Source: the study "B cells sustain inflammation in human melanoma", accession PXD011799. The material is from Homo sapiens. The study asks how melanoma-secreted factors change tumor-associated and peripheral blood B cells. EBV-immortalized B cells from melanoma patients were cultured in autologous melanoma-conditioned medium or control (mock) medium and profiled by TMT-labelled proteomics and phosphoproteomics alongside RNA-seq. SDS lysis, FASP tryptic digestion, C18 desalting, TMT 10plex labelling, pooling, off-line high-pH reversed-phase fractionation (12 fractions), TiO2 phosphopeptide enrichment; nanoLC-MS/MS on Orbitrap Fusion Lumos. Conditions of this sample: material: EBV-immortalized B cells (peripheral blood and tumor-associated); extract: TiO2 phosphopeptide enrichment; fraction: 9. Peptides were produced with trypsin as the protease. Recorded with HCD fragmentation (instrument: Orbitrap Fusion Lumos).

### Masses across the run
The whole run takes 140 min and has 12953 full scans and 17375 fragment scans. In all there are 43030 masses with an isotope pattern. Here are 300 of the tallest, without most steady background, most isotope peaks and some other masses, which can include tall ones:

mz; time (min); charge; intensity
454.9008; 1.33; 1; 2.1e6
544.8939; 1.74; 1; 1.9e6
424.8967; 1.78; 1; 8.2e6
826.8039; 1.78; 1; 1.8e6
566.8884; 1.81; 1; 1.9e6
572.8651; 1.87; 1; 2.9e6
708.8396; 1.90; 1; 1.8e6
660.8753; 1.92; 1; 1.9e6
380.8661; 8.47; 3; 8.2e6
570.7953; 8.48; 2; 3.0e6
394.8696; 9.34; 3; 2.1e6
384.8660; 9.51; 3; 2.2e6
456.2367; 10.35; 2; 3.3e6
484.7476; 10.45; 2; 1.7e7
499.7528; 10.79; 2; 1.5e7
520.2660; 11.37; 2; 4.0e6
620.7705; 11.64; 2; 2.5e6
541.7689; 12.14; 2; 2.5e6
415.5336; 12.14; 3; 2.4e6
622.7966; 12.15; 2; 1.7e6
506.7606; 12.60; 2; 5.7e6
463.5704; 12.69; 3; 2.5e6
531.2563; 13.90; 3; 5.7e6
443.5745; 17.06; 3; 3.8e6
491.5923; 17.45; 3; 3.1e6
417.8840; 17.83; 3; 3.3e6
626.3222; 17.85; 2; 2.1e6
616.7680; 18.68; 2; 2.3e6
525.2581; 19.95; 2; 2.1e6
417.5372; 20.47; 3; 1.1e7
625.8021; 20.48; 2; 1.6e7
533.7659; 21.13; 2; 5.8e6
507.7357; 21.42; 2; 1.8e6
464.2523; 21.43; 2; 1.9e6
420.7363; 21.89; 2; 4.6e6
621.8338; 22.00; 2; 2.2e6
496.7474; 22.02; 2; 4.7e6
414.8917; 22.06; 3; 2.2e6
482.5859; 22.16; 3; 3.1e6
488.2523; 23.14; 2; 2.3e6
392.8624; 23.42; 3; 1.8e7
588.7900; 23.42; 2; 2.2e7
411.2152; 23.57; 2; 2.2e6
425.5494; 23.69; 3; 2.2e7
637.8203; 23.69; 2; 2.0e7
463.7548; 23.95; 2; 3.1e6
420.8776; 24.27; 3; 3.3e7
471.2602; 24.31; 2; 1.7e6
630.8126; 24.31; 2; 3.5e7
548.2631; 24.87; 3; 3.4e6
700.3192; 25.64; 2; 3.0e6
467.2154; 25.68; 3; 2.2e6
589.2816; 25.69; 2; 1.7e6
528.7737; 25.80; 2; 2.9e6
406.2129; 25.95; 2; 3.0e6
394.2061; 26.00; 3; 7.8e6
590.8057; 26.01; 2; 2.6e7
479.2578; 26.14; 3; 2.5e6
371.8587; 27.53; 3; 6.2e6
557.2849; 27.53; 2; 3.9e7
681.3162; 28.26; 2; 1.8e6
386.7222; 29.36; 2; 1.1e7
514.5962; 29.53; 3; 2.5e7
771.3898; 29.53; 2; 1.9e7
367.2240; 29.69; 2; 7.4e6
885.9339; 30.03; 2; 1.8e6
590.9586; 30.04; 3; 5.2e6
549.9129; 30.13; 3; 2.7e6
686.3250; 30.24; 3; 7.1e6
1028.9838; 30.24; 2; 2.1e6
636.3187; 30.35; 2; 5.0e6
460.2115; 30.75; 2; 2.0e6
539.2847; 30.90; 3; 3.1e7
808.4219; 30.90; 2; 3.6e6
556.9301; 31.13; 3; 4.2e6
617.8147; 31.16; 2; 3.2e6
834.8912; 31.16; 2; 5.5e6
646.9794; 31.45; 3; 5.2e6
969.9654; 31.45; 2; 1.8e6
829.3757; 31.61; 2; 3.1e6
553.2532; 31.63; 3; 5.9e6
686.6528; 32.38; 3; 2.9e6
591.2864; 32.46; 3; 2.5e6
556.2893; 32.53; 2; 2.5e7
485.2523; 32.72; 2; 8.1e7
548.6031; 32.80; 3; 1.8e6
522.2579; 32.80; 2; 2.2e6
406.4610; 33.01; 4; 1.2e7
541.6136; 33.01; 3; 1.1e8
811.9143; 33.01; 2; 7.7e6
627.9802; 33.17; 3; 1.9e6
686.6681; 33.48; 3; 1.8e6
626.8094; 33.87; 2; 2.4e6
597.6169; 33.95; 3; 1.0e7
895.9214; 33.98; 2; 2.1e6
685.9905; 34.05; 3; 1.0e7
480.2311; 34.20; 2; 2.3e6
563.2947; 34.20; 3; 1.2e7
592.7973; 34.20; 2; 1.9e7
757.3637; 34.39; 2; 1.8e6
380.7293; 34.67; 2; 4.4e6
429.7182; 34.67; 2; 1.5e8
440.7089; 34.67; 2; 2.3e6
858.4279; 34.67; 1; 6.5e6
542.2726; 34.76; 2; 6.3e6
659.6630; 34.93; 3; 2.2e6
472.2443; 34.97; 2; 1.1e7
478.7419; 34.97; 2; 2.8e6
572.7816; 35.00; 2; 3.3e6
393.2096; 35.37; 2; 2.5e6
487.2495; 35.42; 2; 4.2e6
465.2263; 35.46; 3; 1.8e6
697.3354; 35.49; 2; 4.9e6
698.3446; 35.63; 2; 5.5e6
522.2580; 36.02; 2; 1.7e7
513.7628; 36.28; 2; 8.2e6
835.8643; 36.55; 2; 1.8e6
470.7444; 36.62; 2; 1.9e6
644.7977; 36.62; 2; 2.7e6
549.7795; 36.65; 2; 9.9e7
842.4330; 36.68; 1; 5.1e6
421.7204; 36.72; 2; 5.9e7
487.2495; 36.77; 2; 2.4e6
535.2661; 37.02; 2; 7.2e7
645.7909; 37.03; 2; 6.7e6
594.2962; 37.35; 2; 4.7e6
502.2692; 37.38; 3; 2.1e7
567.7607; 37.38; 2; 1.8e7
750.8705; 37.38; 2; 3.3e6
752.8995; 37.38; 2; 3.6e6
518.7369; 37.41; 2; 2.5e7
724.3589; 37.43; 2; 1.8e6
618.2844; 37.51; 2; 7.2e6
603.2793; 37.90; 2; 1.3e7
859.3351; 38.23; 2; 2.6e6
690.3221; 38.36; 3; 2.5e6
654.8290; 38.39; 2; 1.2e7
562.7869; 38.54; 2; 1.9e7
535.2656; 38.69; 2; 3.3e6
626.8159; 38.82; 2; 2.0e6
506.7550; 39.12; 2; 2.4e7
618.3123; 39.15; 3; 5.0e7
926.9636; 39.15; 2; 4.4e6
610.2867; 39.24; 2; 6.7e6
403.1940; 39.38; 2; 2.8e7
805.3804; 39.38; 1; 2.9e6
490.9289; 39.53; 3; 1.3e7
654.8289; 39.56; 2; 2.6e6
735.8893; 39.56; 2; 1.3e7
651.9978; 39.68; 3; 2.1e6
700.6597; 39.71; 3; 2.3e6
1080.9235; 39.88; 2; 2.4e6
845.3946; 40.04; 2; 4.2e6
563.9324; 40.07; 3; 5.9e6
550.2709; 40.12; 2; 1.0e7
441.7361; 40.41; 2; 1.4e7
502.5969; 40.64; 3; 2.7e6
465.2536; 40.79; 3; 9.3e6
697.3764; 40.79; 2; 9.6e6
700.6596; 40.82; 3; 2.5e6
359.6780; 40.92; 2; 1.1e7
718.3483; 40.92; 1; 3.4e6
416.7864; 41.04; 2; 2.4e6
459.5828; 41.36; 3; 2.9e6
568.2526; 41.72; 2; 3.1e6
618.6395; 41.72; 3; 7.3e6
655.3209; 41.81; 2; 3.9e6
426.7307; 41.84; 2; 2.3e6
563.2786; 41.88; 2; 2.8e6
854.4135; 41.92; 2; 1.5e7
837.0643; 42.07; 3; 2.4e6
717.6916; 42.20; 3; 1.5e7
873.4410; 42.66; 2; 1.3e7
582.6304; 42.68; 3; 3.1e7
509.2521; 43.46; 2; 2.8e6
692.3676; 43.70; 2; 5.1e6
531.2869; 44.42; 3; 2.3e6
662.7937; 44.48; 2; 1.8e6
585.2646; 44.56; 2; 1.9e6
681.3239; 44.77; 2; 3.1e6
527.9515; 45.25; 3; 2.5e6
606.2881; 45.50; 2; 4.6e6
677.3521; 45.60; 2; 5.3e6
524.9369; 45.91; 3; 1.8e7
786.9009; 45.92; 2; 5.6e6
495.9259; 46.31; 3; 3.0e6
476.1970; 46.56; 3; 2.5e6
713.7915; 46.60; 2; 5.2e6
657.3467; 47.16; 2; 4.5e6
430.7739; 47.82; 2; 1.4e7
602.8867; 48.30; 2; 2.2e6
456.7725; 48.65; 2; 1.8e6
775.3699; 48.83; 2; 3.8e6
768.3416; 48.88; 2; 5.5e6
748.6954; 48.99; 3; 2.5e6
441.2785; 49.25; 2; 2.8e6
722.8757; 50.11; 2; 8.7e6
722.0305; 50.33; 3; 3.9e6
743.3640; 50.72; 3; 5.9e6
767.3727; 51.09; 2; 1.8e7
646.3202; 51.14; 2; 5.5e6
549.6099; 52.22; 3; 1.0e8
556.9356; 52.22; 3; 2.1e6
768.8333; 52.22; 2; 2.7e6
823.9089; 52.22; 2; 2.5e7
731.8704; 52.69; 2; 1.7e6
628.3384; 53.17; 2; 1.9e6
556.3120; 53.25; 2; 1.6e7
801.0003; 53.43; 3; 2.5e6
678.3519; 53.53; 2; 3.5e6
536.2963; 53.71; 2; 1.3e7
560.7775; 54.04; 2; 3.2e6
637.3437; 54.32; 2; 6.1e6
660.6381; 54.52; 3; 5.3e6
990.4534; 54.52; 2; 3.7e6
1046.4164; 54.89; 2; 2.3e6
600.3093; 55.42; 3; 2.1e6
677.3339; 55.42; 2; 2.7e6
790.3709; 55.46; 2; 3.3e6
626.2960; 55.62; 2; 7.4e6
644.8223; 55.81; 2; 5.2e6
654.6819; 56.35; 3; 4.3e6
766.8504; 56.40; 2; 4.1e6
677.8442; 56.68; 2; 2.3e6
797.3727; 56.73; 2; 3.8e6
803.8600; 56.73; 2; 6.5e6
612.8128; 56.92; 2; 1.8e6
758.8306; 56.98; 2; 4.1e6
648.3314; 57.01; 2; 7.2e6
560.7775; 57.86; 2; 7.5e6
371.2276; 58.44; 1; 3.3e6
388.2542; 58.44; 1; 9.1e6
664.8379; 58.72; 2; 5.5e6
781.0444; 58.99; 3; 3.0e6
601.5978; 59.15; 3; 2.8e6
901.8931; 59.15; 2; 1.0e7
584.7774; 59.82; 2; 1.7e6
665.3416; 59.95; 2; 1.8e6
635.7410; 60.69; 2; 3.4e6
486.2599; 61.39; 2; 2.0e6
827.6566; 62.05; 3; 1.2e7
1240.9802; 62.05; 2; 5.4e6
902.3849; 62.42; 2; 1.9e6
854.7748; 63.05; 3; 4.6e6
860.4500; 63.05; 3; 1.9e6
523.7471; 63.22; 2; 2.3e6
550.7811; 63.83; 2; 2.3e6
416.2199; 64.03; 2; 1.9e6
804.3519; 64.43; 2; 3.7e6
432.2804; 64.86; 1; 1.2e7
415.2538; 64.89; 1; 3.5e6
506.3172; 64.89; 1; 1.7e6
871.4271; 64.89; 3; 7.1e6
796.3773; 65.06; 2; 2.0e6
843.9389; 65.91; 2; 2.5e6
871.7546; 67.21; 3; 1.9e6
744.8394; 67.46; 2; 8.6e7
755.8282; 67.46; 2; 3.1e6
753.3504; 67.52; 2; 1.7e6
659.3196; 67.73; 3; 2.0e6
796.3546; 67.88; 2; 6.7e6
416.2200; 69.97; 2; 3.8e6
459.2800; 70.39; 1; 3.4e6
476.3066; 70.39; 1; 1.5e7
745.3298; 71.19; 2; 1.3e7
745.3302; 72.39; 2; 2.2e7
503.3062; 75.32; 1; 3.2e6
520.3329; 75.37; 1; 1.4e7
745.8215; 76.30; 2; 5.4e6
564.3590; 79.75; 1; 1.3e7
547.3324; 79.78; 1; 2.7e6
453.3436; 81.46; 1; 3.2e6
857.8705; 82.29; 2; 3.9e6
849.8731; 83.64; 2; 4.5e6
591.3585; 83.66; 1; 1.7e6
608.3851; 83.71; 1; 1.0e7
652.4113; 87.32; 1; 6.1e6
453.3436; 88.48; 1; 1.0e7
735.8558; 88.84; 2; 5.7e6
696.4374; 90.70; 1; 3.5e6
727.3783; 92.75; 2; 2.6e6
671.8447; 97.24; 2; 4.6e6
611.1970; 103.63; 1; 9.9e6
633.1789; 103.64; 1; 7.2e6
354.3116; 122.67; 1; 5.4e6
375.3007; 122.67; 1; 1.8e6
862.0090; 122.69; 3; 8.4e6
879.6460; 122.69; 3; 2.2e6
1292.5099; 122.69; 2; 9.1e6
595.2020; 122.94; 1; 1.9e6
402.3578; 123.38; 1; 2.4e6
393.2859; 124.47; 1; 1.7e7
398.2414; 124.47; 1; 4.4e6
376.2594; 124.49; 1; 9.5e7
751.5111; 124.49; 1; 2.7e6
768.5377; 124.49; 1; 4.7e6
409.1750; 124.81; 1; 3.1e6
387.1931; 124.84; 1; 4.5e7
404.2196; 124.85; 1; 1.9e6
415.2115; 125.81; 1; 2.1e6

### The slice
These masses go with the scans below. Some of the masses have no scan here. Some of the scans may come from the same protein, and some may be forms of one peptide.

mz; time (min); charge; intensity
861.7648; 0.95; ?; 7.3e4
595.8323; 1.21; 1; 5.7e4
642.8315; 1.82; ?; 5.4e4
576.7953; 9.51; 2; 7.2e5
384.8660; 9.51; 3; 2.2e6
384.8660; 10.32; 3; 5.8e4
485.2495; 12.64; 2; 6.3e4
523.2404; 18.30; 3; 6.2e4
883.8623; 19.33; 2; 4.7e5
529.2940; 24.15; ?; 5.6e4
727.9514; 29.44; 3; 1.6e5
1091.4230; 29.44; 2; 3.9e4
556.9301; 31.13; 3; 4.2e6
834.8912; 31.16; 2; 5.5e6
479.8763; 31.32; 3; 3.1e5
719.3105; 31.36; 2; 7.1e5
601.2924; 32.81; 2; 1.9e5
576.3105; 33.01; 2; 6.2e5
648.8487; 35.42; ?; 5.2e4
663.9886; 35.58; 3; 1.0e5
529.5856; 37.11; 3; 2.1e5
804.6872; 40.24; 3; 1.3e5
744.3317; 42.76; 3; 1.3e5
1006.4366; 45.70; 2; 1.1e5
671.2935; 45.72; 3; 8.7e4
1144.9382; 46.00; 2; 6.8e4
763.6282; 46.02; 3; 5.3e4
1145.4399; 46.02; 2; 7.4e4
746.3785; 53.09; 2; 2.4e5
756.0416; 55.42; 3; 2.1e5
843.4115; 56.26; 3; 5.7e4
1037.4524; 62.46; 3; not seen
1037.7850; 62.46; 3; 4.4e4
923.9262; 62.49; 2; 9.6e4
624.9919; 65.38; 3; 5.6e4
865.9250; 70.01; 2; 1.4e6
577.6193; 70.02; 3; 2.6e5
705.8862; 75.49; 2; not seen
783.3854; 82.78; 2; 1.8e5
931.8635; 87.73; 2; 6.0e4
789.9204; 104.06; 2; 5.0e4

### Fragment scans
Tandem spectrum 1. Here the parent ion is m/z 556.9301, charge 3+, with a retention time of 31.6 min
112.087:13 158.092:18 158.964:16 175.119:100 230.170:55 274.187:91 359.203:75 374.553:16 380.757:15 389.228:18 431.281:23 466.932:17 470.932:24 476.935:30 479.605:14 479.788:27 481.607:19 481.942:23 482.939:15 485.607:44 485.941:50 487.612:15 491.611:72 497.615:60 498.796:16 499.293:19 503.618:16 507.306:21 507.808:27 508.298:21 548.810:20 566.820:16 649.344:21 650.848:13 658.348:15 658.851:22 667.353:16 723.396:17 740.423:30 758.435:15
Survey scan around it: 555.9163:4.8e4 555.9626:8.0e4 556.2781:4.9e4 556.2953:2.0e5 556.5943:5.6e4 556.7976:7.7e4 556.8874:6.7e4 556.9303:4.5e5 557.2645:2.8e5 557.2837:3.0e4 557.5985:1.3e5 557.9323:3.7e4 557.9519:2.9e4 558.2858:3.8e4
Peak labels: 112.087 imm. R-17 | 158.092 y1-17 | 175.119 y1 | 230.170 intact tag | 359.203 y3 | 479.788 b6-98(2+)
First choice: [+229.1629]-K[+229.1629]GGSTS[+79.9663]SS[+79.9663]PSR
How sure: long shot
Lower-ranked matches: [+229.1629]-K[+229.1629]GGS[+79.9663]TSSS[+79.9663]PSR [long shot]; [+229.1629]-K[+229.1629]GGST[+79.9663]SSS[+79.9663]PSR [long shot]; [+229.1629]-K[+229.1629]GGSTSS[+79.9663]S[+79.9663]PSR [long shot]
Same sequence; the site is what is uncertain.

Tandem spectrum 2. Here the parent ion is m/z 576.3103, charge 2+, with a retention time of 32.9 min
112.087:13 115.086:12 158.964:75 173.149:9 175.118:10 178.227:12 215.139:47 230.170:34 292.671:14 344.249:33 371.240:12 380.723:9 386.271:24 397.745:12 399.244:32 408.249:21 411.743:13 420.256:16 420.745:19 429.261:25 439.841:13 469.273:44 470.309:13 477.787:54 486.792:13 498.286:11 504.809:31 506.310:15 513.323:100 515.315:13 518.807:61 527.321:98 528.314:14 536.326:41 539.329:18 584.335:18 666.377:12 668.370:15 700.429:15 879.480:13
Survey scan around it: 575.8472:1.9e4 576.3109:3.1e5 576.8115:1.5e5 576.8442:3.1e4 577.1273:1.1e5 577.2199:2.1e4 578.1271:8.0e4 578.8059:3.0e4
Peak labels: 112.087 imm. R-17 | 215.139 y2 | 230.170 intact tag | 371.240 y3 | 386.271 b1 | 420.256 b5-98(2+) | 470.309 y4 | 498.286 b2-17 | 515.315 b2 | 527.321 prec-98(2+) | 539.329 y5-98 | 584.335 b3-98 | 668.370 y6-98
First choice: [+229.1629]-RES[+79.9663]VRPV
How sure: near certain
Lower-ranked matches: none

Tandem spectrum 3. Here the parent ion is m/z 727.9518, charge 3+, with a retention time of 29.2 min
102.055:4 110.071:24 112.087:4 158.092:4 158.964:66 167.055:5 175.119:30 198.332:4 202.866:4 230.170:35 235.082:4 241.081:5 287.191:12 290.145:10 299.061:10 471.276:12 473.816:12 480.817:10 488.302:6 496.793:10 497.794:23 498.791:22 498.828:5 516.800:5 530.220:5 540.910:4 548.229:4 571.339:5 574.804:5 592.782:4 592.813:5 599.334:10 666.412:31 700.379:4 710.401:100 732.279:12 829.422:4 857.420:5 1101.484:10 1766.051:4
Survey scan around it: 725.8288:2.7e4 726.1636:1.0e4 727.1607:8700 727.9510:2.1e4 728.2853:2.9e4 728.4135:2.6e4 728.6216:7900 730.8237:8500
Peak labels: 102.055 imm. E | 110.071 imm. H | 112.087 imm. R-17 | 158.092 y1-17 | 175.119 y1 | 230.170 intact tag | 287.191 b1 | 290.145 y2 | 471.276 b3 | 530.220 y4-18 | 548.229 y4 | 571.339 a4 | 599.334 b4 | 732.279 y6-98 | 829.422 a6 | 857.420 b6 | 1101.484 b8
First choice: [+229.1629]-GPSQEEEDNHS[+79.9663]DEEDR
How sure: near certain
Lower-ranked matches: none

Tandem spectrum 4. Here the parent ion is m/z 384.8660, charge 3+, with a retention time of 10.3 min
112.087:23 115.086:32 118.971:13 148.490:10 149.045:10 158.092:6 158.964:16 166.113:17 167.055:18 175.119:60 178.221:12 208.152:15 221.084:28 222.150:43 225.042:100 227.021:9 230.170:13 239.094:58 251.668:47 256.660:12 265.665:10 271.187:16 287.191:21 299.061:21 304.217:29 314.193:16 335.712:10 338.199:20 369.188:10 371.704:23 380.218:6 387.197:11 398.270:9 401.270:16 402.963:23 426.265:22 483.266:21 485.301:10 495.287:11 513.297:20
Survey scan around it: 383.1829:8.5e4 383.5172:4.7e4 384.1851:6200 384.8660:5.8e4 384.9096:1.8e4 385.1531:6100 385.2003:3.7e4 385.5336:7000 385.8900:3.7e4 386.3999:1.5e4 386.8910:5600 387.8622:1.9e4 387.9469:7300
Peak labels: 112.087 imm. R-17 | 158.092 y1-17 | 166.113 y2(2+) | 175.119 y1 | 222.150 b2(2+) | 230.170 intact tag | 256.660 b3-98(2+) | 287.191 b1 | 314.193 y2-17 | 369.188 int PDR | 426.265 b2-17
First choice: [+229.1629]-GRS[+79.9663]PDRR
How sure: near certain
Lower-ranked matches: none

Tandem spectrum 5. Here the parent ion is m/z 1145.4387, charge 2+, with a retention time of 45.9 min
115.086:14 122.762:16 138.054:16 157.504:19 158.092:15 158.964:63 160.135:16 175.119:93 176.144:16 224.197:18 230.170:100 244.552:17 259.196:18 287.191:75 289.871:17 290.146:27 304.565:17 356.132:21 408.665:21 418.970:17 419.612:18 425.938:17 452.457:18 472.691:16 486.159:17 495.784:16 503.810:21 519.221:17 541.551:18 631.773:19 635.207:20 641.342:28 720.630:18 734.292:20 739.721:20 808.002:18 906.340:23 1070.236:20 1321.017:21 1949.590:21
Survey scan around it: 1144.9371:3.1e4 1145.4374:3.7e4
Peak labels: 158.092 y1-17 | 175.119 y1 | 230.170 intact tag | 259.196 a1 | 287.191 b1 | 290.146 y2 | 641.342 b5-98 | 734.292 y6 | 906.340 y8
First choice: [+229.1629]-GPTSS[+79.9663]PC[+57.0215]EEEGDEGEEDR isolated at M+1
How sure: toss-up
Lower-ranked matches: [+229.1629]-GPTS[+79.9663]SPC[+57.0215]EEEGDEGEEDR isolated at M+1 [long shot]; [+229.1629]-GPT[+79.9663]SSPC[+57.0215]EEEGDEGEEDR isolated at M+1 [long shot]
Same sequence; the site is what is uncertain.

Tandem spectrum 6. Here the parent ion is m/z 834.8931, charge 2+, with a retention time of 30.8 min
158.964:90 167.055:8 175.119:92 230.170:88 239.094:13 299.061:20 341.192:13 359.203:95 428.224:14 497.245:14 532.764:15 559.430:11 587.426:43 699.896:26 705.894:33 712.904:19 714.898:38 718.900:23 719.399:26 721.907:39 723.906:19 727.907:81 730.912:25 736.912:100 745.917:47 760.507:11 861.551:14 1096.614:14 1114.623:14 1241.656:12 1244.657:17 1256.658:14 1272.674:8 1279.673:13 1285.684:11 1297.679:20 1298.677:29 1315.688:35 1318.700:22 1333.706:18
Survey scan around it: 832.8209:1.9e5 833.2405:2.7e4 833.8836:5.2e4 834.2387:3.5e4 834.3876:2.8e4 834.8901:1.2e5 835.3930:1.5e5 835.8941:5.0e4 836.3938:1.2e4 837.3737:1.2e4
Peak labels: 175.119 y1 | 230.170 intact tag | 341.192 y3-18 | 359.203 y3 | 428.224 y4-98 | 559.430 a1 | 587.426 b1
First choice: [+229.1629]-K[+229.1629]GGSTSS[+79.9663]S[+79.9663]PSR
How sure: toss-up
Lower-ranked matches: [+229.1629]-K[+229.1629]GGS[+79.9663]TSSS[+79.9663]PSR [long shot]; [+229.1629]-K[+229.1629]GGSTS[+79.9663]SS[+79.9663]PSR [long shot]; [+229.1629]-K[+229.1629]GGST[+79.9663]SSS[+79.9663]PSR [long shot]
Same sequence; the site is what is uncertain.

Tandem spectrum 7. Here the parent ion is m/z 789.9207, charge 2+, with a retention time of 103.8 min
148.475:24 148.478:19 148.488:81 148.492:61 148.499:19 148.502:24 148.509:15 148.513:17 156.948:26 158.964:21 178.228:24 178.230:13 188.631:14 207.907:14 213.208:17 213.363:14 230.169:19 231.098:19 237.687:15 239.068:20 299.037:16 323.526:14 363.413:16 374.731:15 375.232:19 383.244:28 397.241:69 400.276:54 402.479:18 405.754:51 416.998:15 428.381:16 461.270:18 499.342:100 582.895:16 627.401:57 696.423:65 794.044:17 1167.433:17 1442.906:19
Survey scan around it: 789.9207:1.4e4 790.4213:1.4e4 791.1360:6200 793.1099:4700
Peak labels: 230.169 intact tag | 400.276 b2 | 461.270 y4 | 499.342 b3 | 627.401 b4 | 696.423 b5-98
First choice: [+229.1629]-AVVQS[+79.9663]PQVTEVL
How sure: very likely
Lower-ranked matches: none

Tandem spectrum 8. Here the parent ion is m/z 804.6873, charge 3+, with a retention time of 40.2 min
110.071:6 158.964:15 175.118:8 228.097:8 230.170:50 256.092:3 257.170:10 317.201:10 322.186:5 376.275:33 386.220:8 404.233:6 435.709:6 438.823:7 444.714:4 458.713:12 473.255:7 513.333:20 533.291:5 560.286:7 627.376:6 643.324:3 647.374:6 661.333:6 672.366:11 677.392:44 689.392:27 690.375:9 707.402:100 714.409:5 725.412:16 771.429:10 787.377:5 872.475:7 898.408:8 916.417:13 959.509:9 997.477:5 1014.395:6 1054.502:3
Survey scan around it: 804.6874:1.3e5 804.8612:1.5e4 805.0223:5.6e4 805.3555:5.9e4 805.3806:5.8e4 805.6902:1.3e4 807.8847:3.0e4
Peak labels: 110.071 imm. H | 230.170 intact tag | 257.170 y2(2+) | 317.201 b1 | 376.275 y1 | 386.220 y5(2+) | 404.233 b2 | 473.255 b3-98 | 513.333 y2 | 560.286 b4-98 | 627.376 y3 | 661.333 b5-98 | 714.409 y4 | 771.429 y5 | 872.475 y6 | 959.509 y7 | 1014.395 b8-98
First choice: [+229.1629]-SSS[+79.9663]STGS[+79.9663]EVGGQSTGSNHK[+229.1629]
How sure: toss-up
Lower-ranked matches: [+229.1629]-SSSS[+79.9663]TGS[+79.9663]EVGGQSTGSNHK[+229.1629] [long shot]; [+229.1629]-SSSST[+79.9663]GS[+79.9663]EVGGQSTGSNHK[+229.1629] [long shot]
Same sequence; the site is what is uncertain.

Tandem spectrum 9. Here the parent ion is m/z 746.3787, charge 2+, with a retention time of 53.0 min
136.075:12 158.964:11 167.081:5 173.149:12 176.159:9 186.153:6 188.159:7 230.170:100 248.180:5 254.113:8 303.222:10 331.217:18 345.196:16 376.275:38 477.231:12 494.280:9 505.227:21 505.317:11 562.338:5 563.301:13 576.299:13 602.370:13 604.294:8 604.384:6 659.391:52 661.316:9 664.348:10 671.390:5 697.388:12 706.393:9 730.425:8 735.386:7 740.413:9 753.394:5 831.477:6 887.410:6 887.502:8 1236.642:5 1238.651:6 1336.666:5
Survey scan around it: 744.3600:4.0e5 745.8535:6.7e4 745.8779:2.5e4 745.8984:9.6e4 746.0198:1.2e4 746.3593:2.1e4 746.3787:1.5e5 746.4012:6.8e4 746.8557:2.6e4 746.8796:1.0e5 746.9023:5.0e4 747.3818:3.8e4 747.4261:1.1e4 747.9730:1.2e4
Peak labels: 136.075 imm. Y | 230.170 intact tag | 303.222 a1 | 331.217 b1 | 376.275 y1 | 494.280 b2 | 505.317 y2 | 562.338 y3 | 563.301 b3-98 | 659.391 y4 | 664.348 b4-98 | 697.388 prec-98(2+) | 730.425 y5 | 735.386 b5-98 | 831.477 y6
First choice: [+229.1629]-TYS[+79.9663]TAPGEK[+229.1629]
How sure: near certain
Lower-ranked matches: none
Looks chimeric with: [+229.1629]-DC[+57.0215]VGPEVEK[+229.1629], charge 2, m/z 745.90; its peaks: 505.227 b2 | 604.294 b3 | 604.384 y3 | 661.316 b4 | 887.410 b6 | 887.502 y6

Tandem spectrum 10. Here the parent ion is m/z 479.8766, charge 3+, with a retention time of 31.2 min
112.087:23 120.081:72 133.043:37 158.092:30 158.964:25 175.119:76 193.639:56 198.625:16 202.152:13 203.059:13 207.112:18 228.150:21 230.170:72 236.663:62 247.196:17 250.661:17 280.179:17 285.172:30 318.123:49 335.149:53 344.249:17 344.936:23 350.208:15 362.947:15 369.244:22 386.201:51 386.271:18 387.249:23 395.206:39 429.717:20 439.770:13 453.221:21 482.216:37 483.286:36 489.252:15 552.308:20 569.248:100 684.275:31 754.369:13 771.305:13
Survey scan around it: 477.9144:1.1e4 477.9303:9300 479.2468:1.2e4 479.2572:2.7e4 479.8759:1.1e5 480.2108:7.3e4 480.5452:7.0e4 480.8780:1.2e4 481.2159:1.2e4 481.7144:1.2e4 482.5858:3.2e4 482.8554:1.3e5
Peak labels: 112.087 imm. R-17 | 120.081 imm. F | 133.043 imm. C(cam) | 158.092 y1-17 | 175.119 y1 | 193.639 b1(2+) | 230.170 intact tag | 250.661 b2(2+) | 285.172 b3-98(2+) | 318.123 y2-17 | 335.149 y2 | 386.201 b5-98(2+) | 386.271 b1 | 429.717 b6-98(2+) | 482.216 y3 | 483.286 b2-17 | 569.248 y4 | 684.275 y5 | 771.305 y6
First choice: [+229.1629]-RNS[+79.9663]SDSFC[+57.0215]R
How sure: very likely
Lower-ranked matches: none

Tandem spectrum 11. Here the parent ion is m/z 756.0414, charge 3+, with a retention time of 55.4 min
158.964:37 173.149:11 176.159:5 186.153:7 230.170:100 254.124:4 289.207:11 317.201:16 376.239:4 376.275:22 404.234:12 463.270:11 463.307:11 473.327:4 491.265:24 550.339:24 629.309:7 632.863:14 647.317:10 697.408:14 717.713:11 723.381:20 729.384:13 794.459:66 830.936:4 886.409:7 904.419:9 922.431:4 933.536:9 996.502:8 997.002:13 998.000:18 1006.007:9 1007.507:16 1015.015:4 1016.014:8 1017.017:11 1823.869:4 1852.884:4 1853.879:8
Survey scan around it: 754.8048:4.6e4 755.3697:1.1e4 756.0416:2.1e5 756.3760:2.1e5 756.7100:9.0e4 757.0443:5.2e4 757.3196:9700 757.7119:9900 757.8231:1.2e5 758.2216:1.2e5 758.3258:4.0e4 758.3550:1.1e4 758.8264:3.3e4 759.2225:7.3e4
Peak labels: 230.170 intact tag | 289.207 a1 | 317.201 b1 | 376.239 a2 | 376.275 y1 | 404.234 b2 | 463.270 a3 | 463.307 y2 | 491.265 b3 | 550.339 y3 | 632.863 y9(2+) | 647.317 b5-98 | 697.408 y4 | 723.381 prec-98(3+) | 794.459 y5 | 904.419 b7-98 | 933.536 y6-17
First choice: [+229.1629]-SSSS[+79.9663]SQESLNRPFSSK[+229.1629]
How sure: toss-up
Lower-ranked matches: [+229.1629]-SSSSS[+79.9663]QESLNRPFSSK[+229.1629] [toss-up]; [+229.1629]-SSSSSQES[+79.9663]LNRPFSSK[+229.1629] [long shot]
Same sequence; the site is what is uncertain.

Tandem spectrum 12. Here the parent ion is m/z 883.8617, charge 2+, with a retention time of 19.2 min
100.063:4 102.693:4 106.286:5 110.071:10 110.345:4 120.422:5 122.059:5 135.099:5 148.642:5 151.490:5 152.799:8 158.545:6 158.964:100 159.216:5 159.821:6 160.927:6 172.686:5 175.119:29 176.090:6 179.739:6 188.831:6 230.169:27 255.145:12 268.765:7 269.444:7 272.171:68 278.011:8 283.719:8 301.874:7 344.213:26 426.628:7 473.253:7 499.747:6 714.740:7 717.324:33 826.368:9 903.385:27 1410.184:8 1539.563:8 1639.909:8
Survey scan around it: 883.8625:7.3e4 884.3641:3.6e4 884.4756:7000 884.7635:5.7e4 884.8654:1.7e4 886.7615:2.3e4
Peak labels: 110.071 imm. H | 175.119 y1 | 230.169 intact tag | 255.145 y2-17 | 272.171 y2 | 344.213 b1 | 473.253 b2 | 717.324 b4 | 903.385 b6
First choice: [+229.1629]-NEEDEGHSNSS[+79.9663]PR
How sure: likely
Lower-ranked matches: [+229.1629]-NEEDEGHS[+79.9663]NSSPR [long shot]; [+229.1629]-NEEDEGHSNS[+79.9663]SPR [long shot]
Same sequence; the site is what is uncertain.

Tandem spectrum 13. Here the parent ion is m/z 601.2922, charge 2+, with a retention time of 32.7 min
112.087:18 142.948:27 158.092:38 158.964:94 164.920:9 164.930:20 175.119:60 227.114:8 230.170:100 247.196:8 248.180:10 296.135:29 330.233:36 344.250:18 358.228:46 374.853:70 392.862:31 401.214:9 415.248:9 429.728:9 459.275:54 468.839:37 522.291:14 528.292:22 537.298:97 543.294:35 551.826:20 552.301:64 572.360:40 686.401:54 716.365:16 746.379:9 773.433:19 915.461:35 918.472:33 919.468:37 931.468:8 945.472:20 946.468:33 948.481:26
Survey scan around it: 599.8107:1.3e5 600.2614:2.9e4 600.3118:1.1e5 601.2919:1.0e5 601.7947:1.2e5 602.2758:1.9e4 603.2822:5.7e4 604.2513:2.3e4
Peak labels: 112.087 imm. R-17 | 158.092 y1-17 | 175.119 y1 | 230.170 intact tag | 330.233 a1 | 358.228 b1 | 459.275 b2 | 552.301 prec-98(2+) | 572.360 b3 | 686.401 b4 | 746.379 y7-98 | 773.433 b5
First choice: [+229.1629]-QTLNSSS[+79.9663]R
How sure: likely
Lower-ranked matches: [+229.1629]-QTLNSS[+79.9663]SR [long shot]
Same sequence; the site is what is uncertain.

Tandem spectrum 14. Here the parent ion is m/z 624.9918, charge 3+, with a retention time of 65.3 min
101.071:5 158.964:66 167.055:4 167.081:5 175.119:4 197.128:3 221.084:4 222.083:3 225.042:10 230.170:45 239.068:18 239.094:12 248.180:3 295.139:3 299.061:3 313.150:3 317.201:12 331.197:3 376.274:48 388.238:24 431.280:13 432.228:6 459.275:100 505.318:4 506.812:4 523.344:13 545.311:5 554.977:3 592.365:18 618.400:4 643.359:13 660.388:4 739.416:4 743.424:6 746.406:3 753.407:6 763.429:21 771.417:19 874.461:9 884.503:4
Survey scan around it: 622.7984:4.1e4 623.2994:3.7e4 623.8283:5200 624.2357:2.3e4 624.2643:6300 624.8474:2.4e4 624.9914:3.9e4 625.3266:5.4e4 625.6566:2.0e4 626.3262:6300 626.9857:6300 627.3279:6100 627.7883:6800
Peak labels: 101.071 imm. Q | 230.170 intact tag | 295.139 int PSQ-18 | 313.150 int PSQ | 317.201 b1 | 376.274 y1 | 388.238 b2 | 431.280 a3 | 459.275 b3 | 523.344 y2 | 592.365 y3-98 | 643.359 b5 | 743.424 a6 | 753.407 b6-18 | 763.429 y5-98 | 771.417 b6 | 884.503 b7
First choice: [+229.1629]-SAAPSQLQGNS[+79.9663]FK[+229.1629]
How sure: near certain
Lower-ranked matches: none

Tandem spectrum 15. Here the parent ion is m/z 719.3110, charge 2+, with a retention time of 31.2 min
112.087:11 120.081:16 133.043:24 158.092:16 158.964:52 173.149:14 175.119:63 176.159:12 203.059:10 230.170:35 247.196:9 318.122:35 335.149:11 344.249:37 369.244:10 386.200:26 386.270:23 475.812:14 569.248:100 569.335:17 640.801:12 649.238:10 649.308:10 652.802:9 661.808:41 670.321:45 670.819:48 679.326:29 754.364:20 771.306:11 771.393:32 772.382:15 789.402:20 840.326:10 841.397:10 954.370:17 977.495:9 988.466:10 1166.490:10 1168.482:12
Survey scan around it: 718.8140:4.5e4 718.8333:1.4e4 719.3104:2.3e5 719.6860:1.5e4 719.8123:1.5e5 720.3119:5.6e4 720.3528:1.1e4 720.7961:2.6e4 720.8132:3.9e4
Same neutral mass as scan 10, in a different charge state and at about the same time. The peaks in common include scan 10's b1, y1, y2, y4 and y6.
Peak labels: 112.087 imm. R-17 | 120.081 imm. F | 133.043 imm. C(cam) | 158.092 y1-17 | 175.119 y1 | 230.170 intact tag | 318.122 y2-17 | 335.149 y2 | 386.200 b5-98(2+) | 386.270 b1 | 569.248 y4 | 569.335 b3-98 | 670.321 prec-98(2+) | 670.819 prec-98(2+)+i | 771.306 y6 | 771.393 b5-98 | 840.326 y7-98 | 954.370 y8-98
First choice: [+229.1629]-RNS[+79.9663]SDSFC[+57.0215]R
How sure: near certain
Lower-ranked matches: none

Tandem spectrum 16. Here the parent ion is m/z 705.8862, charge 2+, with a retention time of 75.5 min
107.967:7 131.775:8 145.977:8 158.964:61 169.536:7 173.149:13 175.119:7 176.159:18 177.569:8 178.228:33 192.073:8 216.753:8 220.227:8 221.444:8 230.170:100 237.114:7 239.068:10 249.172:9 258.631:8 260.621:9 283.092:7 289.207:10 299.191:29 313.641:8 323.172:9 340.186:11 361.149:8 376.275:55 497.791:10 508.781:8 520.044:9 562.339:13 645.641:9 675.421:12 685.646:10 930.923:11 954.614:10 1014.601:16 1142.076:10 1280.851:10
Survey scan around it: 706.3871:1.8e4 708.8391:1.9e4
Peak labels: 230.170 intact tag | 376.275 y1 | 562.339 y3 | 675.421 y4 | 1014.601 y7
First choice: [+229.1629]-S[+79.9663]PLELGEK[+229.1629]
How sure: near certain
Lower-ranked matches: none

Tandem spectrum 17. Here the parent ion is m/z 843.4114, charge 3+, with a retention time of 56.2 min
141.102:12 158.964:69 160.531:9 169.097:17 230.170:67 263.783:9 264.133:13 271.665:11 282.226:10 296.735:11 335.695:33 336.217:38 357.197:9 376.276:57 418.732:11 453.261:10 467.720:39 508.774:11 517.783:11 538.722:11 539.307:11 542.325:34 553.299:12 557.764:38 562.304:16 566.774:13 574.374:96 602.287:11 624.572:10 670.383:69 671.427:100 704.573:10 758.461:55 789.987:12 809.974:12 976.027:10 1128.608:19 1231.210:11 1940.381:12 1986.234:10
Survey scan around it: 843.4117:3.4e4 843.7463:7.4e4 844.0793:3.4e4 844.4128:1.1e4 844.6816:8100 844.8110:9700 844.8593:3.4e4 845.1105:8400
Peak labels: 141.102 int PA-28 | 169.097 int PA | 230.170 intact tag | 271.665 b3-98(2+) | 335.695 b4-98(2+) | 336.217 y4(2+) | 376.276 y1 | 467.720 b6-98(2+) | 542.325 b3-98 | 566.774 b8-98(2+) | 574.374 y3 | 602.287 b9-98(2+) | 670.383 b4-98 | 671.427 y4 | 758.461 y5 | 1128.608 y9
First choice: [+229.1629]-RSS[+79.9663]QPS[+79.9663]PTAVPASDSPPTK[+229.1629]
How sure: toss-up
Lower-ranked matches: [+229.1629]-RS[+79.9663]SQPS[+79.9663]PTAVPASDSPPTK[+229.1629] [long shot]
Same sequence; the site is what is uncertain.

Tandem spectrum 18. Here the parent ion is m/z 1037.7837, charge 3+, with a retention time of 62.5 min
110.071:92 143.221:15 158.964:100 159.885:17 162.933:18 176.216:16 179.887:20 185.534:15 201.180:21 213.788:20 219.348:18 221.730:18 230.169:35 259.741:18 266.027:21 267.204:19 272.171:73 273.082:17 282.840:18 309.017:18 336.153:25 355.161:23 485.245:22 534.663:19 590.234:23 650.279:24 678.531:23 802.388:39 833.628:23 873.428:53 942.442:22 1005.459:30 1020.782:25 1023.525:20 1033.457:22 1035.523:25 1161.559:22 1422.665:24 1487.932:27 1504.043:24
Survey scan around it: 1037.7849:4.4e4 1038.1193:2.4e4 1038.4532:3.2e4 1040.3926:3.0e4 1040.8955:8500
Peak labels: 110.071 imm. H | 230.169 intact tag | 272.171 y2 | 355.161 int PQE | 650.279 b9(2+) | 802.388 b5 | 873.428 b6 | 1005.459 a7 | 1033.457 b7
First choice: [+229.1629]-QENSNAC[+57.0215]HEM[+15.9949]DDIAVPQEALSSS[+79.9663]PR isolated at M+1
How sure: toss-up
Lower-ranked matches: [+229.1629]-QENSNAC[+57.0215]HEM[+15.9949]DDIAVPQEALS[+79.9663]SSPR isolated at M+1 [long shot]
Same sequence; the site is what is uncertain.

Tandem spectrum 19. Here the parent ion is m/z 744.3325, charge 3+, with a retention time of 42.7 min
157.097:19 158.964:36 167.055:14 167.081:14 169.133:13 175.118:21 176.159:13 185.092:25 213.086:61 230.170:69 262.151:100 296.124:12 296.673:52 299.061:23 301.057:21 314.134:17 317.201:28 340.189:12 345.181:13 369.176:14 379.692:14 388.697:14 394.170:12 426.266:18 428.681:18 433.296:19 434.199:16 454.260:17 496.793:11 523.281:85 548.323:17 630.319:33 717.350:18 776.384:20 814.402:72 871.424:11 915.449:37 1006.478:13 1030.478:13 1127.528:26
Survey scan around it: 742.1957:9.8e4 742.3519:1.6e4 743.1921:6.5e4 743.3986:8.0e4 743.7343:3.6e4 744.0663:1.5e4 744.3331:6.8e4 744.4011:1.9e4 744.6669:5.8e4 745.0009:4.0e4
Peak labels: 157.097 int VG | 167.081 int PS-18 | 175.118 y1 | 185.092 int PS | 213.086 int PD | 230.170 intact tag | 262.151 y2 | 296.124 int PDT-18 | 314.134 int PDT | 317.201 b1 | 369.176 int PSSP | 394.170 b5-18(2+) | 426.266 a2 | 434.199 y4 | 454.260 b2 | 523.281 b3-98 | 630.319 y6 | 717.350 y7 | 814.402 y8 | 915.449 y9 | 1006.478 b8-98 | 1030.478 y10 | 1127.528 y11
First choice: [+229.1629]-SHS[+79.9663]PSSPDPDTPSPVGDSR
How sure: likely
Lower-ranked matches: [+229.1629]-SHSPSS[+79.9663]PDPDTPSPVGDSR [long shot]
Same sequence; the site is what is uncertain.

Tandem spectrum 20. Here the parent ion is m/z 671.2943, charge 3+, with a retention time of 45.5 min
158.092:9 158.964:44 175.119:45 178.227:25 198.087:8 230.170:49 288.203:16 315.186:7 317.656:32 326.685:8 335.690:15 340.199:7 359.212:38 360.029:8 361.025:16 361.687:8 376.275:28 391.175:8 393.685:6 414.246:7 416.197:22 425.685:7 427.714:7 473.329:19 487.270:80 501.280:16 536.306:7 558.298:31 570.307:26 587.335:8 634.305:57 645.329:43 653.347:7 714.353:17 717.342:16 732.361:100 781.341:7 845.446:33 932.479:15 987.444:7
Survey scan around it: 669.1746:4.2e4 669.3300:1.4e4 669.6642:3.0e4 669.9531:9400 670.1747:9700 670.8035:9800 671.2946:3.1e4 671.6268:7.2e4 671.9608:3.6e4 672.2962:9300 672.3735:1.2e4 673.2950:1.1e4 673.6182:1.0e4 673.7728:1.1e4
Peak labels: 158.092 y1-17 | 175.119 y1 | 230.170 intact tag | 288.203 y2 | 359.212 b1 | 414.246 y4-98 | 487.270 b2 | 501.280 y5-98 | 558.298 y6-98 | 570.307 b3-64 | 634.305 b3 | 645.329 y7-98 | 717.342 b4-64 | 732.361 y8-98 | 781.341 b4 | 845.446 y9-98 | 932.479 y10-98
First choice: [+229.1629]-EQM[+15.9949]M[+15.9949]NSSISSGSGS[+79.9663]LR
How sure: very likely
Lower-ranked matches: [+229.1629]-EQM[+15.9949]M[+15.9949]NSSISSGS[+79.9663]GSLR [long shot]
Same sequence; the site is what is uncertain.

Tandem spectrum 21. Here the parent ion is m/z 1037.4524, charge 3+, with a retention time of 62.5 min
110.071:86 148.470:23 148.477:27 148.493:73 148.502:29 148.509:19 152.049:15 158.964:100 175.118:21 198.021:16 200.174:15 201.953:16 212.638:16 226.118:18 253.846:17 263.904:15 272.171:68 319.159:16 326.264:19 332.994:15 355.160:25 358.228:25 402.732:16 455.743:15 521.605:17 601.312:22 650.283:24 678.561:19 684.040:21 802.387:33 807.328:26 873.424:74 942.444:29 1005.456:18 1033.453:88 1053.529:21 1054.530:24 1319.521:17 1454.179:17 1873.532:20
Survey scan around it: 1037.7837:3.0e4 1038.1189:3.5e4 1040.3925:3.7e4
Peak labels: 110.071 imm. H | 175.118 y1 | 272.171 y2 | 355.160 int PQE | 358.228 b1 | 601.312 b3 | 650.283 b9(2+) | 802.387 b5 | 873.424 b6 | 1005.456 a7 | 1033.453 b7 | 1053.529 y10-98 | 1054.530 y10-98+i
First choice: [+229.1629]-QENSNAC[+57.0215]HEM[+15.9949]DDIAVPQEALSSS[+79.9663]PR
How sure: likely
Lower-ranked matches: [+229.1629]-QENSNAC[+57.0215]HEM[+15.9949]DDIAVPQEALS[+79.9663]SSPR [long shot]; [+229.1629]-QENSNAC[+57.0215]HEM[+15.9949]DDIAVPQEALSS[+79.9663]SPR [long shot]
Same sequence; the site is what is uncertain.

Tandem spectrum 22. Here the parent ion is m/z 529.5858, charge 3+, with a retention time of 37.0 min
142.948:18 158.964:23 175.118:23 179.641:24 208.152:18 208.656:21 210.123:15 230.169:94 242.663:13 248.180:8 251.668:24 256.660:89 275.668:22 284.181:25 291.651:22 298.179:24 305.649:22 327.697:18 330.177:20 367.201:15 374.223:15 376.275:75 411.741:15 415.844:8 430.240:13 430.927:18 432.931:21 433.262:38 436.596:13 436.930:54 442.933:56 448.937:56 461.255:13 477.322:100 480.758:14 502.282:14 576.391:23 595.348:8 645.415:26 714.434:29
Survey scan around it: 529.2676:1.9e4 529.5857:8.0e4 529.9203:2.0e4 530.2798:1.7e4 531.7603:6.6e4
Peak labels: 230.169 intact tag | 256.660 b3-98(2+) | 305.649 b3(2+) | 330.177 b4-98(2+) | 376.275 y1 | 477.322 y2 | 576.391 y3 | 645.415 y4-98
First choice: [+229.1629]-RGS[+79.9663]M[+15.9949]SS[+79.9663]VTK[+229.1629]
How sure: likely
Lower-ranked matches: [+229.1629]-RGS[+79.9663]M[+15.9949]S[+79.9663]SVTK[+229.1629] [long shot]
Same sequence; the site is what is uncertain.

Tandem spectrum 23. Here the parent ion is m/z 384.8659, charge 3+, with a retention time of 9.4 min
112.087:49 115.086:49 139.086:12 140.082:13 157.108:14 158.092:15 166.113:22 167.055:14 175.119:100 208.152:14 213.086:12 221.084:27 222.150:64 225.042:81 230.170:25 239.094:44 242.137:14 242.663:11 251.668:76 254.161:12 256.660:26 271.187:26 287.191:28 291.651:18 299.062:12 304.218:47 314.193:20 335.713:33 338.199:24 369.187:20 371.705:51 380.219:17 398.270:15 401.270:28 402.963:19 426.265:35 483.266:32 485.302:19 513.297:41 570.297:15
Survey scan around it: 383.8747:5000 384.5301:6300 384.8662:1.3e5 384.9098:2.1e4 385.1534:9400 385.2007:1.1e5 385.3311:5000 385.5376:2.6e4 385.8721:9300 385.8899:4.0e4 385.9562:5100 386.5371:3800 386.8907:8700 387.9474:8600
The same precursor as scan 4. The peaks in common include that scan's b1, b2(2+), y1 and y2(2+).
Peak labels: 112.087 imm. R-17 | 157.108 y1-18 | 158.092 y1-17 | 166.113 y2(2+) | 175.119 y1 | 222.150 b2(2+) | 230.170 intact tag | 256.660 b3-98(2+) | 287.191 b1 | 314.193 y2-17 | 369.187 int PDR | 426.265 b2-17
First choice: [+229.1629]-GRS[+79.9663]PDRR
How sure: near certain
Lower-ranked matches: none

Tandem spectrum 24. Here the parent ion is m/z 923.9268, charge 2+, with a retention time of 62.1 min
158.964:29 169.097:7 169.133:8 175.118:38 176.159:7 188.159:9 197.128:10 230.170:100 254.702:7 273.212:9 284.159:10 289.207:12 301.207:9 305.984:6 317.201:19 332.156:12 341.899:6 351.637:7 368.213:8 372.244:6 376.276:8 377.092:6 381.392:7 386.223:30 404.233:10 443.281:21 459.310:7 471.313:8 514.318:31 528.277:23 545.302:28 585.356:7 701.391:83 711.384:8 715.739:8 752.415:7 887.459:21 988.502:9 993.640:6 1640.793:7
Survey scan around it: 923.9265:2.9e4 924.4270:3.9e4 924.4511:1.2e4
Peak labels: 169.133 int VP-28 | 175.118 y1 | 197.128 int VP | 230.170 intact tag | 284.159 int PVS | 289.207 a1 | 317.201 b1 | 332.156 y3-17 | 386.223 b2-98 | 528.277 y5-17 | 545.302 y5 | 701.391 y7 | 887.459 y9 | 988.502 y10
First choice: [+229.1629]-SS[+79.9663]LM[+15.9949]DTADGVPVSSR
How sure: likely
Lower-ranked matches: [+229.1629]-SSLM[+15.9949]DT[+79.9663]ADGVPVSSR [long shot]
Same sequence; the site is what is uncertain.

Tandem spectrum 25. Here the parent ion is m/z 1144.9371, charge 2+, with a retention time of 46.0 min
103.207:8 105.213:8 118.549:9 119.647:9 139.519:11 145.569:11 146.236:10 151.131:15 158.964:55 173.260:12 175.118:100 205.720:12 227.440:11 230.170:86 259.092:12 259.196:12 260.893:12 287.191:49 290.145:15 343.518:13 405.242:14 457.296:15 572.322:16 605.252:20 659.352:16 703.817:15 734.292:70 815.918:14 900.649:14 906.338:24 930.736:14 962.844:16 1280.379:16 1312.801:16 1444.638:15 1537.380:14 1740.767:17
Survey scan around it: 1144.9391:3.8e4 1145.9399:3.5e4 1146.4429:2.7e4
Peak labels: 175.118 y1 | 230.170 intact tag | 259.092 int EE | 259.196 a1 | 287.191 b1 | 290.145 y2 | 457.296 a3 | 572.322 b4 | 605.252 y5 | 734.292 y6 | 906.338 y8
First choice: [+229.1629]-GPTSS[+79.9663]PC[+57.0215]EEEGDEGEEDR
How sure: very likely
Lower-ranked matches: none

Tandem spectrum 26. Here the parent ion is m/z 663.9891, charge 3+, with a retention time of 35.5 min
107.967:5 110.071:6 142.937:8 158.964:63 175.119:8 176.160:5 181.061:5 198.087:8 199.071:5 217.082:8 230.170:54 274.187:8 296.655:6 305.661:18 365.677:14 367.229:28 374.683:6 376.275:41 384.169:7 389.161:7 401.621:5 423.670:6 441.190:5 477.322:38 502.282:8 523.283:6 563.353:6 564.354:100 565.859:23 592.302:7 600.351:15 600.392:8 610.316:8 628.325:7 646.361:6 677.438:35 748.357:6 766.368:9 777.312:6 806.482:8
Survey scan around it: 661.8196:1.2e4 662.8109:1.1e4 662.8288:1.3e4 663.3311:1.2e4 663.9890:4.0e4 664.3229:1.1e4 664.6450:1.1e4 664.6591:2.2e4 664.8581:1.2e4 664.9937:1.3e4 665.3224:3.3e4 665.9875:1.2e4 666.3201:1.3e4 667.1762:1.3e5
Peak labels: 110.071 imm. H | 199.071 int SE-18 | 217.082 int SE | 230.170 intact tag | 305.661 b4-98(2+) | 367.229 b1 | 376.275 y1 | 389.161 b5-18(2+) | 477.322 y2 | 523.283 b3-98 | 564.354 y3 | 610.316 b4-98 | 677.438 y4 | 777.312 b5-18 | 806.482 y5
First choice: [+229.1629]-HSS[+79.9663]SSSQSSEISTK[+229.1629]
How sure: long shot
Lower-ranked matches: [+229.1629]-HS[+79.9663]SSSSQSSEISTK[+229.1629] [long shot]; [+229.1629]-HSSS[+79.9663]SSQSSEISTK[+229.1629] [long shot]; [+229.1629]-HSSSS[+79.9663]SQSSEISTK[+229.1629] [long shot]
Same sequence; the site is what is uncertain.

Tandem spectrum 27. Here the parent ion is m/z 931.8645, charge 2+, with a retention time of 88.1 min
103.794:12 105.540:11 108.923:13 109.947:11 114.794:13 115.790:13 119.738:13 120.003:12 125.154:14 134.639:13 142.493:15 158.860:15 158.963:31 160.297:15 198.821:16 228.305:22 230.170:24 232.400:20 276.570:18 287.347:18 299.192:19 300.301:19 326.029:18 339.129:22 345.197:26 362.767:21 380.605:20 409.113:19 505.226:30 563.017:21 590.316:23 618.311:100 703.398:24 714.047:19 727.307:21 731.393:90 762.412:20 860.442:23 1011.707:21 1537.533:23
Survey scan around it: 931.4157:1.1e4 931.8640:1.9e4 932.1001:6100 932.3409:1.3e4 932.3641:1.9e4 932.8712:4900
Peak labels: 230.170 intact tag | 345.197 b1 | 505.226 b2 | 590.316 a3 | 618.311 b3 | 703.398 a4 | 731.393 b4 | 860.442 b5
First choice: [+229.1629]-DC[+57.0215]LIEDS[+79.9663]DDEAGQS
How sure: toss-up
Lower-ranked matches: [+229.1629]-DC[+57.0215]LIEDSDDEAGQS[+79.9663] [toss-up]
Same sequence; the site is what is uncertain.

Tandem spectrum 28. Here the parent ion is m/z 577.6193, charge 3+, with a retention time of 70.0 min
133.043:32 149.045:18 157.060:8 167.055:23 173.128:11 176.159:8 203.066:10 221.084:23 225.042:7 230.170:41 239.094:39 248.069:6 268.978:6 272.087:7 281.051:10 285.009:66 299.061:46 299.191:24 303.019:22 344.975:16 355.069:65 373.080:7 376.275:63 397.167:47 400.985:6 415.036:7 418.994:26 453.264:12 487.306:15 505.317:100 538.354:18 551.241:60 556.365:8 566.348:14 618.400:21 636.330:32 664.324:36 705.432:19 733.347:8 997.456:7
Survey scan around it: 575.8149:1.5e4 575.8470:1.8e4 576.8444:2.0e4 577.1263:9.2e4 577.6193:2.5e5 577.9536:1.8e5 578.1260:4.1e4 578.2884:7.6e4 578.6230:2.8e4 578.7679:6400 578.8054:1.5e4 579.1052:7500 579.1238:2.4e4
Peak labels: 133.043 imm. C(cam) | 230.170 intact tag | 376.275 y1 | 397.167 b1 | 453.264 b3-98 | 487.306 y2-18 | 505.317 y2 | 551.241 b3 | 566.348 b4-98 | 618.400 y3 | 636.330 a4 | 664.324 b4 | 705.432 y4
First choice: [+229.1629]-S[+79.9663]PGLC[+57.0215]SDSLEK[+229.1629]
How sure: near certain
Lower-ranked matches: none

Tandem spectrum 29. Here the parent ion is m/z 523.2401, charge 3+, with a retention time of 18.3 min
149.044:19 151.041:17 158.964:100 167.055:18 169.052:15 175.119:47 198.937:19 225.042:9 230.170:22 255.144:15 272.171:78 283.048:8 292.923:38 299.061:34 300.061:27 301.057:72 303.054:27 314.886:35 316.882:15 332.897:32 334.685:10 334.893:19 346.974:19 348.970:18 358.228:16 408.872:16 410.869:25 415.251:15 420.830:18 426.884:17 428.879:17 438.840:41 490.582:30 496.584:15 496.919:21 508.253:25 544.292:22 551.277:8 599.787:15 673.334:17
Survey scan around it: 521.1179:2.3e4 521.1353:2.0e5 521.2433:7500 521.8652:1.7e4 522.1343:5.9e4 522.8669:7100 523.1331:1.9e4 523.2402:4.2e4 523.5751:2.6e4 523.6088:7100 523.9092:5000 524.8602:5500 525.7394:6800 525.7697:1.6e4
Peak labels: 175.119 y1 | 230.170 intact tag | 255.144 y2-17 | 272.171 y2 | 334.685 y6-98(2+) | 358.228 b1 | 415.251 b2 | 490.582 prec-98(3+) | 508.253 b7(2+) | 544.292 b3 | 599.787 b9-98(2+) | 673.334 b4
First choice: [+229.1629]-QGEEEGRNS[+79.9663]PR
How sure: near certain
Lower-ranked matches: none

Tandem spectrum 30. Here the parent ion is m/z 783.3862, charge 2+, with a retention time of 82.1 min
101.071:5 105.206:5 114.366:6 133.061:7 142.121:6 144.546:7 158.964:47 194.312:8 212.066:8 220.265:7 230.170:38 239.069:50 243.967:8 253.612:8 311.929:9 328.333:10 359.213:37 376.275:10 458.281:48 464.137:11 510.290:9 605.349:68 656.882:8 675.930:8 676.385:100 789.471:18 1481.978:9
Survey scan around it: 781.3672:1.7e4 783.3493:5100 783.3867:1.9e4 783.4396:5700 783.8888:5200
Peak labels: 101.071 imm. Q | 133.061 y1 | 230.170 intact tag | 359.213 b1 | 458.281 b2 | 605.349 b3 | 676.385 b4 | 789.471 b5
First choice: [+229.1629]-EVFAIQETN[+0.9840]GNN
How sure: toss-up
Lower-ranked matches: [+229.1629]-EVFAIQETNGNN isolated at M+1 [long shot]; [+229.1629]-EVFAIQETNGN[+0.9840]N [long shot]; [+229.1629]-EVFAIQETNGNN[+0.9840] [long shot]
Either deamidation, or the instrument picked a heavier isotope.

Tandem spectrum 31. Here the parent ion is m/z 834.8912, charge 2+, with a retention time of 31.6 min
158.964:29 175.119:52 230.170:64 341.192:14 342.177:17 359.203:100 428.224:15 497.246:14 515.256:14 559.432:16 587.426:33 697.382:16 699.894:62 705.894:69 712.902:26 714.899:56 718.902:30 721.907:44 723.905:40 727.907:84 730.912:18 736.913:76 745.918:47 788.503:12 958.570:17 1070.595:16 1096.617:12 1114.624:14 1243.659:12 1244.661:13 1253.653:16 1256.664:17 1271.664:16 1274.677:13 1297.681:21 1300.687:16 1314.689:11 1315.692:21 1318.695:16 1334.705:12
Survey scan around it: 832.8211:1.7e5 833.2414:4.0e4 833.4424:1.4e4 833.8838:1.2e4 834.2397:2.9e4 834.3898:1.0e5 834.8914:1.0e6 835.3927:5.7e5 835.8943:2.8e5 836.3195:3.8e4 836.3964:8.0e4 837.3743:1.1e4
Peak labels: 175.119 y1 | 230.170 intact tag | 341.192 y3-18 | 342.177 y3-17 | 359.203 y3 | 428.224 y4-98 | 515.256 y5-98 | 559.432 a1 | 587.426 b1 | 788.503 b4 | 958.570 b6-98
First choice: [+229.1629]-K[+229.1629]GGSTS[+79.9663]SS[+79.9663]PSR
How sure: very likely
Lower-ranked matches: [+229.1629]-K[+229.1629]GGST[+79.9663]SSS[+79.9663]PSR [long shot]
Same sequence; the site is what is uncertain.

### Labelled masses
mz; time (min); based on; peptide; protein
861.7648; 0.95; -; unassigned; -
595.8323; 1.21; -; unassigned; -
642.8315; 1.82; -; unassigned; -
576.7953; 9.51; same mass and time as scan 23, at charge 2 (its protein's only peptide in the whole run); [+229.1629]-GRS[+79.9663]PDRR; DROSHA (or a close relative) (rests on one peptide)
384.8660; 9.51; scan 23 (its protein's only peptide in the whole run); [+229.1629]-GRS[+79.9663]PDRR; DROSHA (or a close relative) (rests on one peptide)
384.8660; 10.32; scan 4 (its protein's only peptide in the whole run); [+229.1629]-GRS[+79.9663]PDRR; DROSHA (or a close relative) (rests on one peptide)
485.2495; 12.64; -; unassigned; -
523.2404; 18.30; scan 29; [+229.1629]-QGEEEGRNS[+79.9663]PR; SP140
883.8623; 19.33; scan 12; [+229.1629]-NEEDEGHSNSS[+79.9663]PR (site uncertain); HNRNPD
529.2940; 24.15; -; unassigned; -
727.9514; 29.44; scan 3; [+229.1629]-GPSQEEEDNHS[+79.9663]DEEDR; ZC3H18
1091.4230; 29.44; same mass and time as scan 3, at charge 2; [+229.1629]-GPSQEEEDNHS[+79.9663]DEEDR; ZC3H18
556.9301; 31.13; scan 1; [+229.1629]-K[+229.1629]GGSTS[+79.9663]SS[+79.9663]PSR (only a guess); LBR, if the peptide is right
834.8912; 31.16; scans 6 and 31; [+229.1629]-K[+229.1629]GGSTS[+79.9663]SS[+79.9663]PSR (site uncertain); LBR
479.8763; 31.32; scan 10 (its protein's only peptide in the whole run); [+229.1629]-RNS[+79.9663]SDSFC[+57.0215]R; TTC14 (rests on one peptide)
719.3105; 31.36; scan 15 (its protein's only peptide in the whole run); [+229.1629]-RNS[+79.9663]SDSFC[+57.0215]R; TTC14 (rests on one peptide)
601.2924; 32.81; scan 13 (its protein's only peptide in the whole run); [+229.1629]-QTLNSSS[+79.9663]R (site uncertain); ARHGEF7 (or a close relative) (rests on one peptide)
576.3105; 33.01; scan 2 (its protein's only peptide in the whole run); [+229.1629]-RES[+79.9663]VRPV; CD80 (rests on one peptide)
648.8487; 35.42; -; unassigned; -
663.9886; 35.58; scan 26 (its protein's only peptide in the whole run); [+229.1629]-HSS[+79.9663]SSSQSSEISTK[+229.1629] (site uncertain); ITGB1BP1 (rests on one peptide)
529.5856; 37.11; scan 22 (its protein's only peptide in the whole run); [+229.1629]-RGS[+79.9663]M[+15.9949]SS[+79.9663]VTK[+229.1629] (site uncertain); SEMA6A (rests on one peptide)
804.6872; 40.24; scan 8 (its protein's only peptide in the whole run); [+229.1629]-SSS[+79.9663]STGS[+79.9663]EVGGQSTGSNHK[+229.1629] (site uncertain); TNRC6B (rests on one peptide)
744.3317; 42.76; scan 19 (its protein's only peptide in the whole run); [+229.1629]-SHS[+79.9663]PSSPDPDTPSPVGDSR (site uncertain); STIM1 (rests on one peptide)
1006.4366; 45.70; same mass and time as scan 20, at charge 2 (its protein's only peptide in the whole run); [+229.1629]-EQM[+15.9949]M[+15.9949]NSSISSGSGS[+79.9663]LR (site uncertain); DLG1 (rests on one peptide)
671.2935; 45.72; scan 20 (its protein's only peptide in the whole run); [+229.1629]-EQM[+15.9949]M[+15.9949]NSSISSGSGS[+79.9663]LR (site uncertain); DLG1 (rests on one peptide)
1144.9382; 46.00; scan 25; [+229.1629]-GPTSS[+79.9663]PC[+57.0215]EEEGDEGEEDR; ZC3H18
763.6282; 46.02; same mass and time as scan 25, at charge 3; [+229.1629]-GPTSS[+79.9663]PC[+57.0215]EEEGDEGEEDR; ZC3H18
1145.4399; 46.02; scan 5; [+229.1629]-GPTSS[+79.9663]PC[+57.0215]EEEGDEGEEDR isolated at M+1 (site uncertain); ZC3H18
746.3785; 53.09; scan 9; [+229.1629]-TYS[+79.9663]TAPGEK[+229.1629]; SP140
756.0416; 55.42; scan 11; [+229.1629]-SSSS[+79.9663]SQESLNRPFSSK[+229.1629] (site uncertain); CLASP2
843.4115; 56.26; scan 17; [+229.1629]-RSS[+79.9663]QPS[+79.9663]PTAVPASDSPPTK[+229.1629] (site uncertain); MAP7D1
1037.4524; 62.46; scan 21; [+229.1629]-QENSNAC[+57.0215]HEM[+15.9949]DDIAVPQEALSSS[+79.9663]PR (site uncertain); SP140
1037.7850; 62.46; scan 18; [+229.1629]-QENSNAC[+57.0215]HEM[+15.9949]DDIAVPQEALSSS[+79.9663]PR isolated at M+1 (only a guess); SP140, if the peptide is right
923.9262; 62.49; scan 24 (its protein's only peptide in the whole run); [+229.1629]-SS[+79.9663]LM[+15.9949]DTADGVPVSSR (site uncertain); DIP2B (rests on one peptide)
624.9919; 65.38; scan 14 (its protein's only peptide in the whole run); [+229.1629]-SAAPSQLQGNS[+79.9663]FK[+229.1629]; RAD54B (rests on one peptide)
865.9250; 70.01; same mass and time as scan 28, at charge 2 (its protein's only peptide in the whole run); [+229.1629]-S[+79.9663]PGLC[+57.0215]SDSLEK[+229.1629]; ZNF318 (rests on one peptide)
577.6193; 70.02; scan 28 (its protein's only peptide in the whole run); [+229.1629]-S[+79.9663]PGLC[+57.0215]SDSLEK[+229.1629]; ZNF318 (rests on one peptide)
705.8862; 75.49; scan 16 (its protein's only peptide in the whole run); [+229.1629]-S[+79.9663]PLELGEK[+229.1629]; NAB2 (rests on one peptide)
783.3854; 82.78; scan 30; [+229.1629]-EVFAIQETN[+0.9840]GNN (uncertain); SP140
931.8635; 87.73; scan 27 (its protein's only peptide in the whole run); [+229.1629]-DC[+57.0215]LIEDS[+79.9663]DDEAGQS (site uncertain); CTU2 (rests on one peptide)
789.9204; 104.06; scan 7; [+229.1629]-AVVQS[+79.9663]PQVTEVL; MAP7D1

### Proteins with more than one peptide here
- Scans 3, 5 and 25: 2 peptides of Zinc finger CCCH domain-containing protein 18 (ZC3H18, Q86VM9). These scans cover residues 57-72 and 91-108 of its 953 residues.
- Scans 7 and 17: 2 peptides of MAP7 domain-containing protein 1 (MAP7D1, Q3KQU3). These scans cover residues 111-129 and 830-841 of its 841 residues.
- Scans 9, 21, 29 and 30: 4 peptides of Nuclear body protein SP140 (SP140, Q13342). These scans cover residues 163-187, 260-279 and 856-867 of its 867 residues. Scan 18 may belong here too.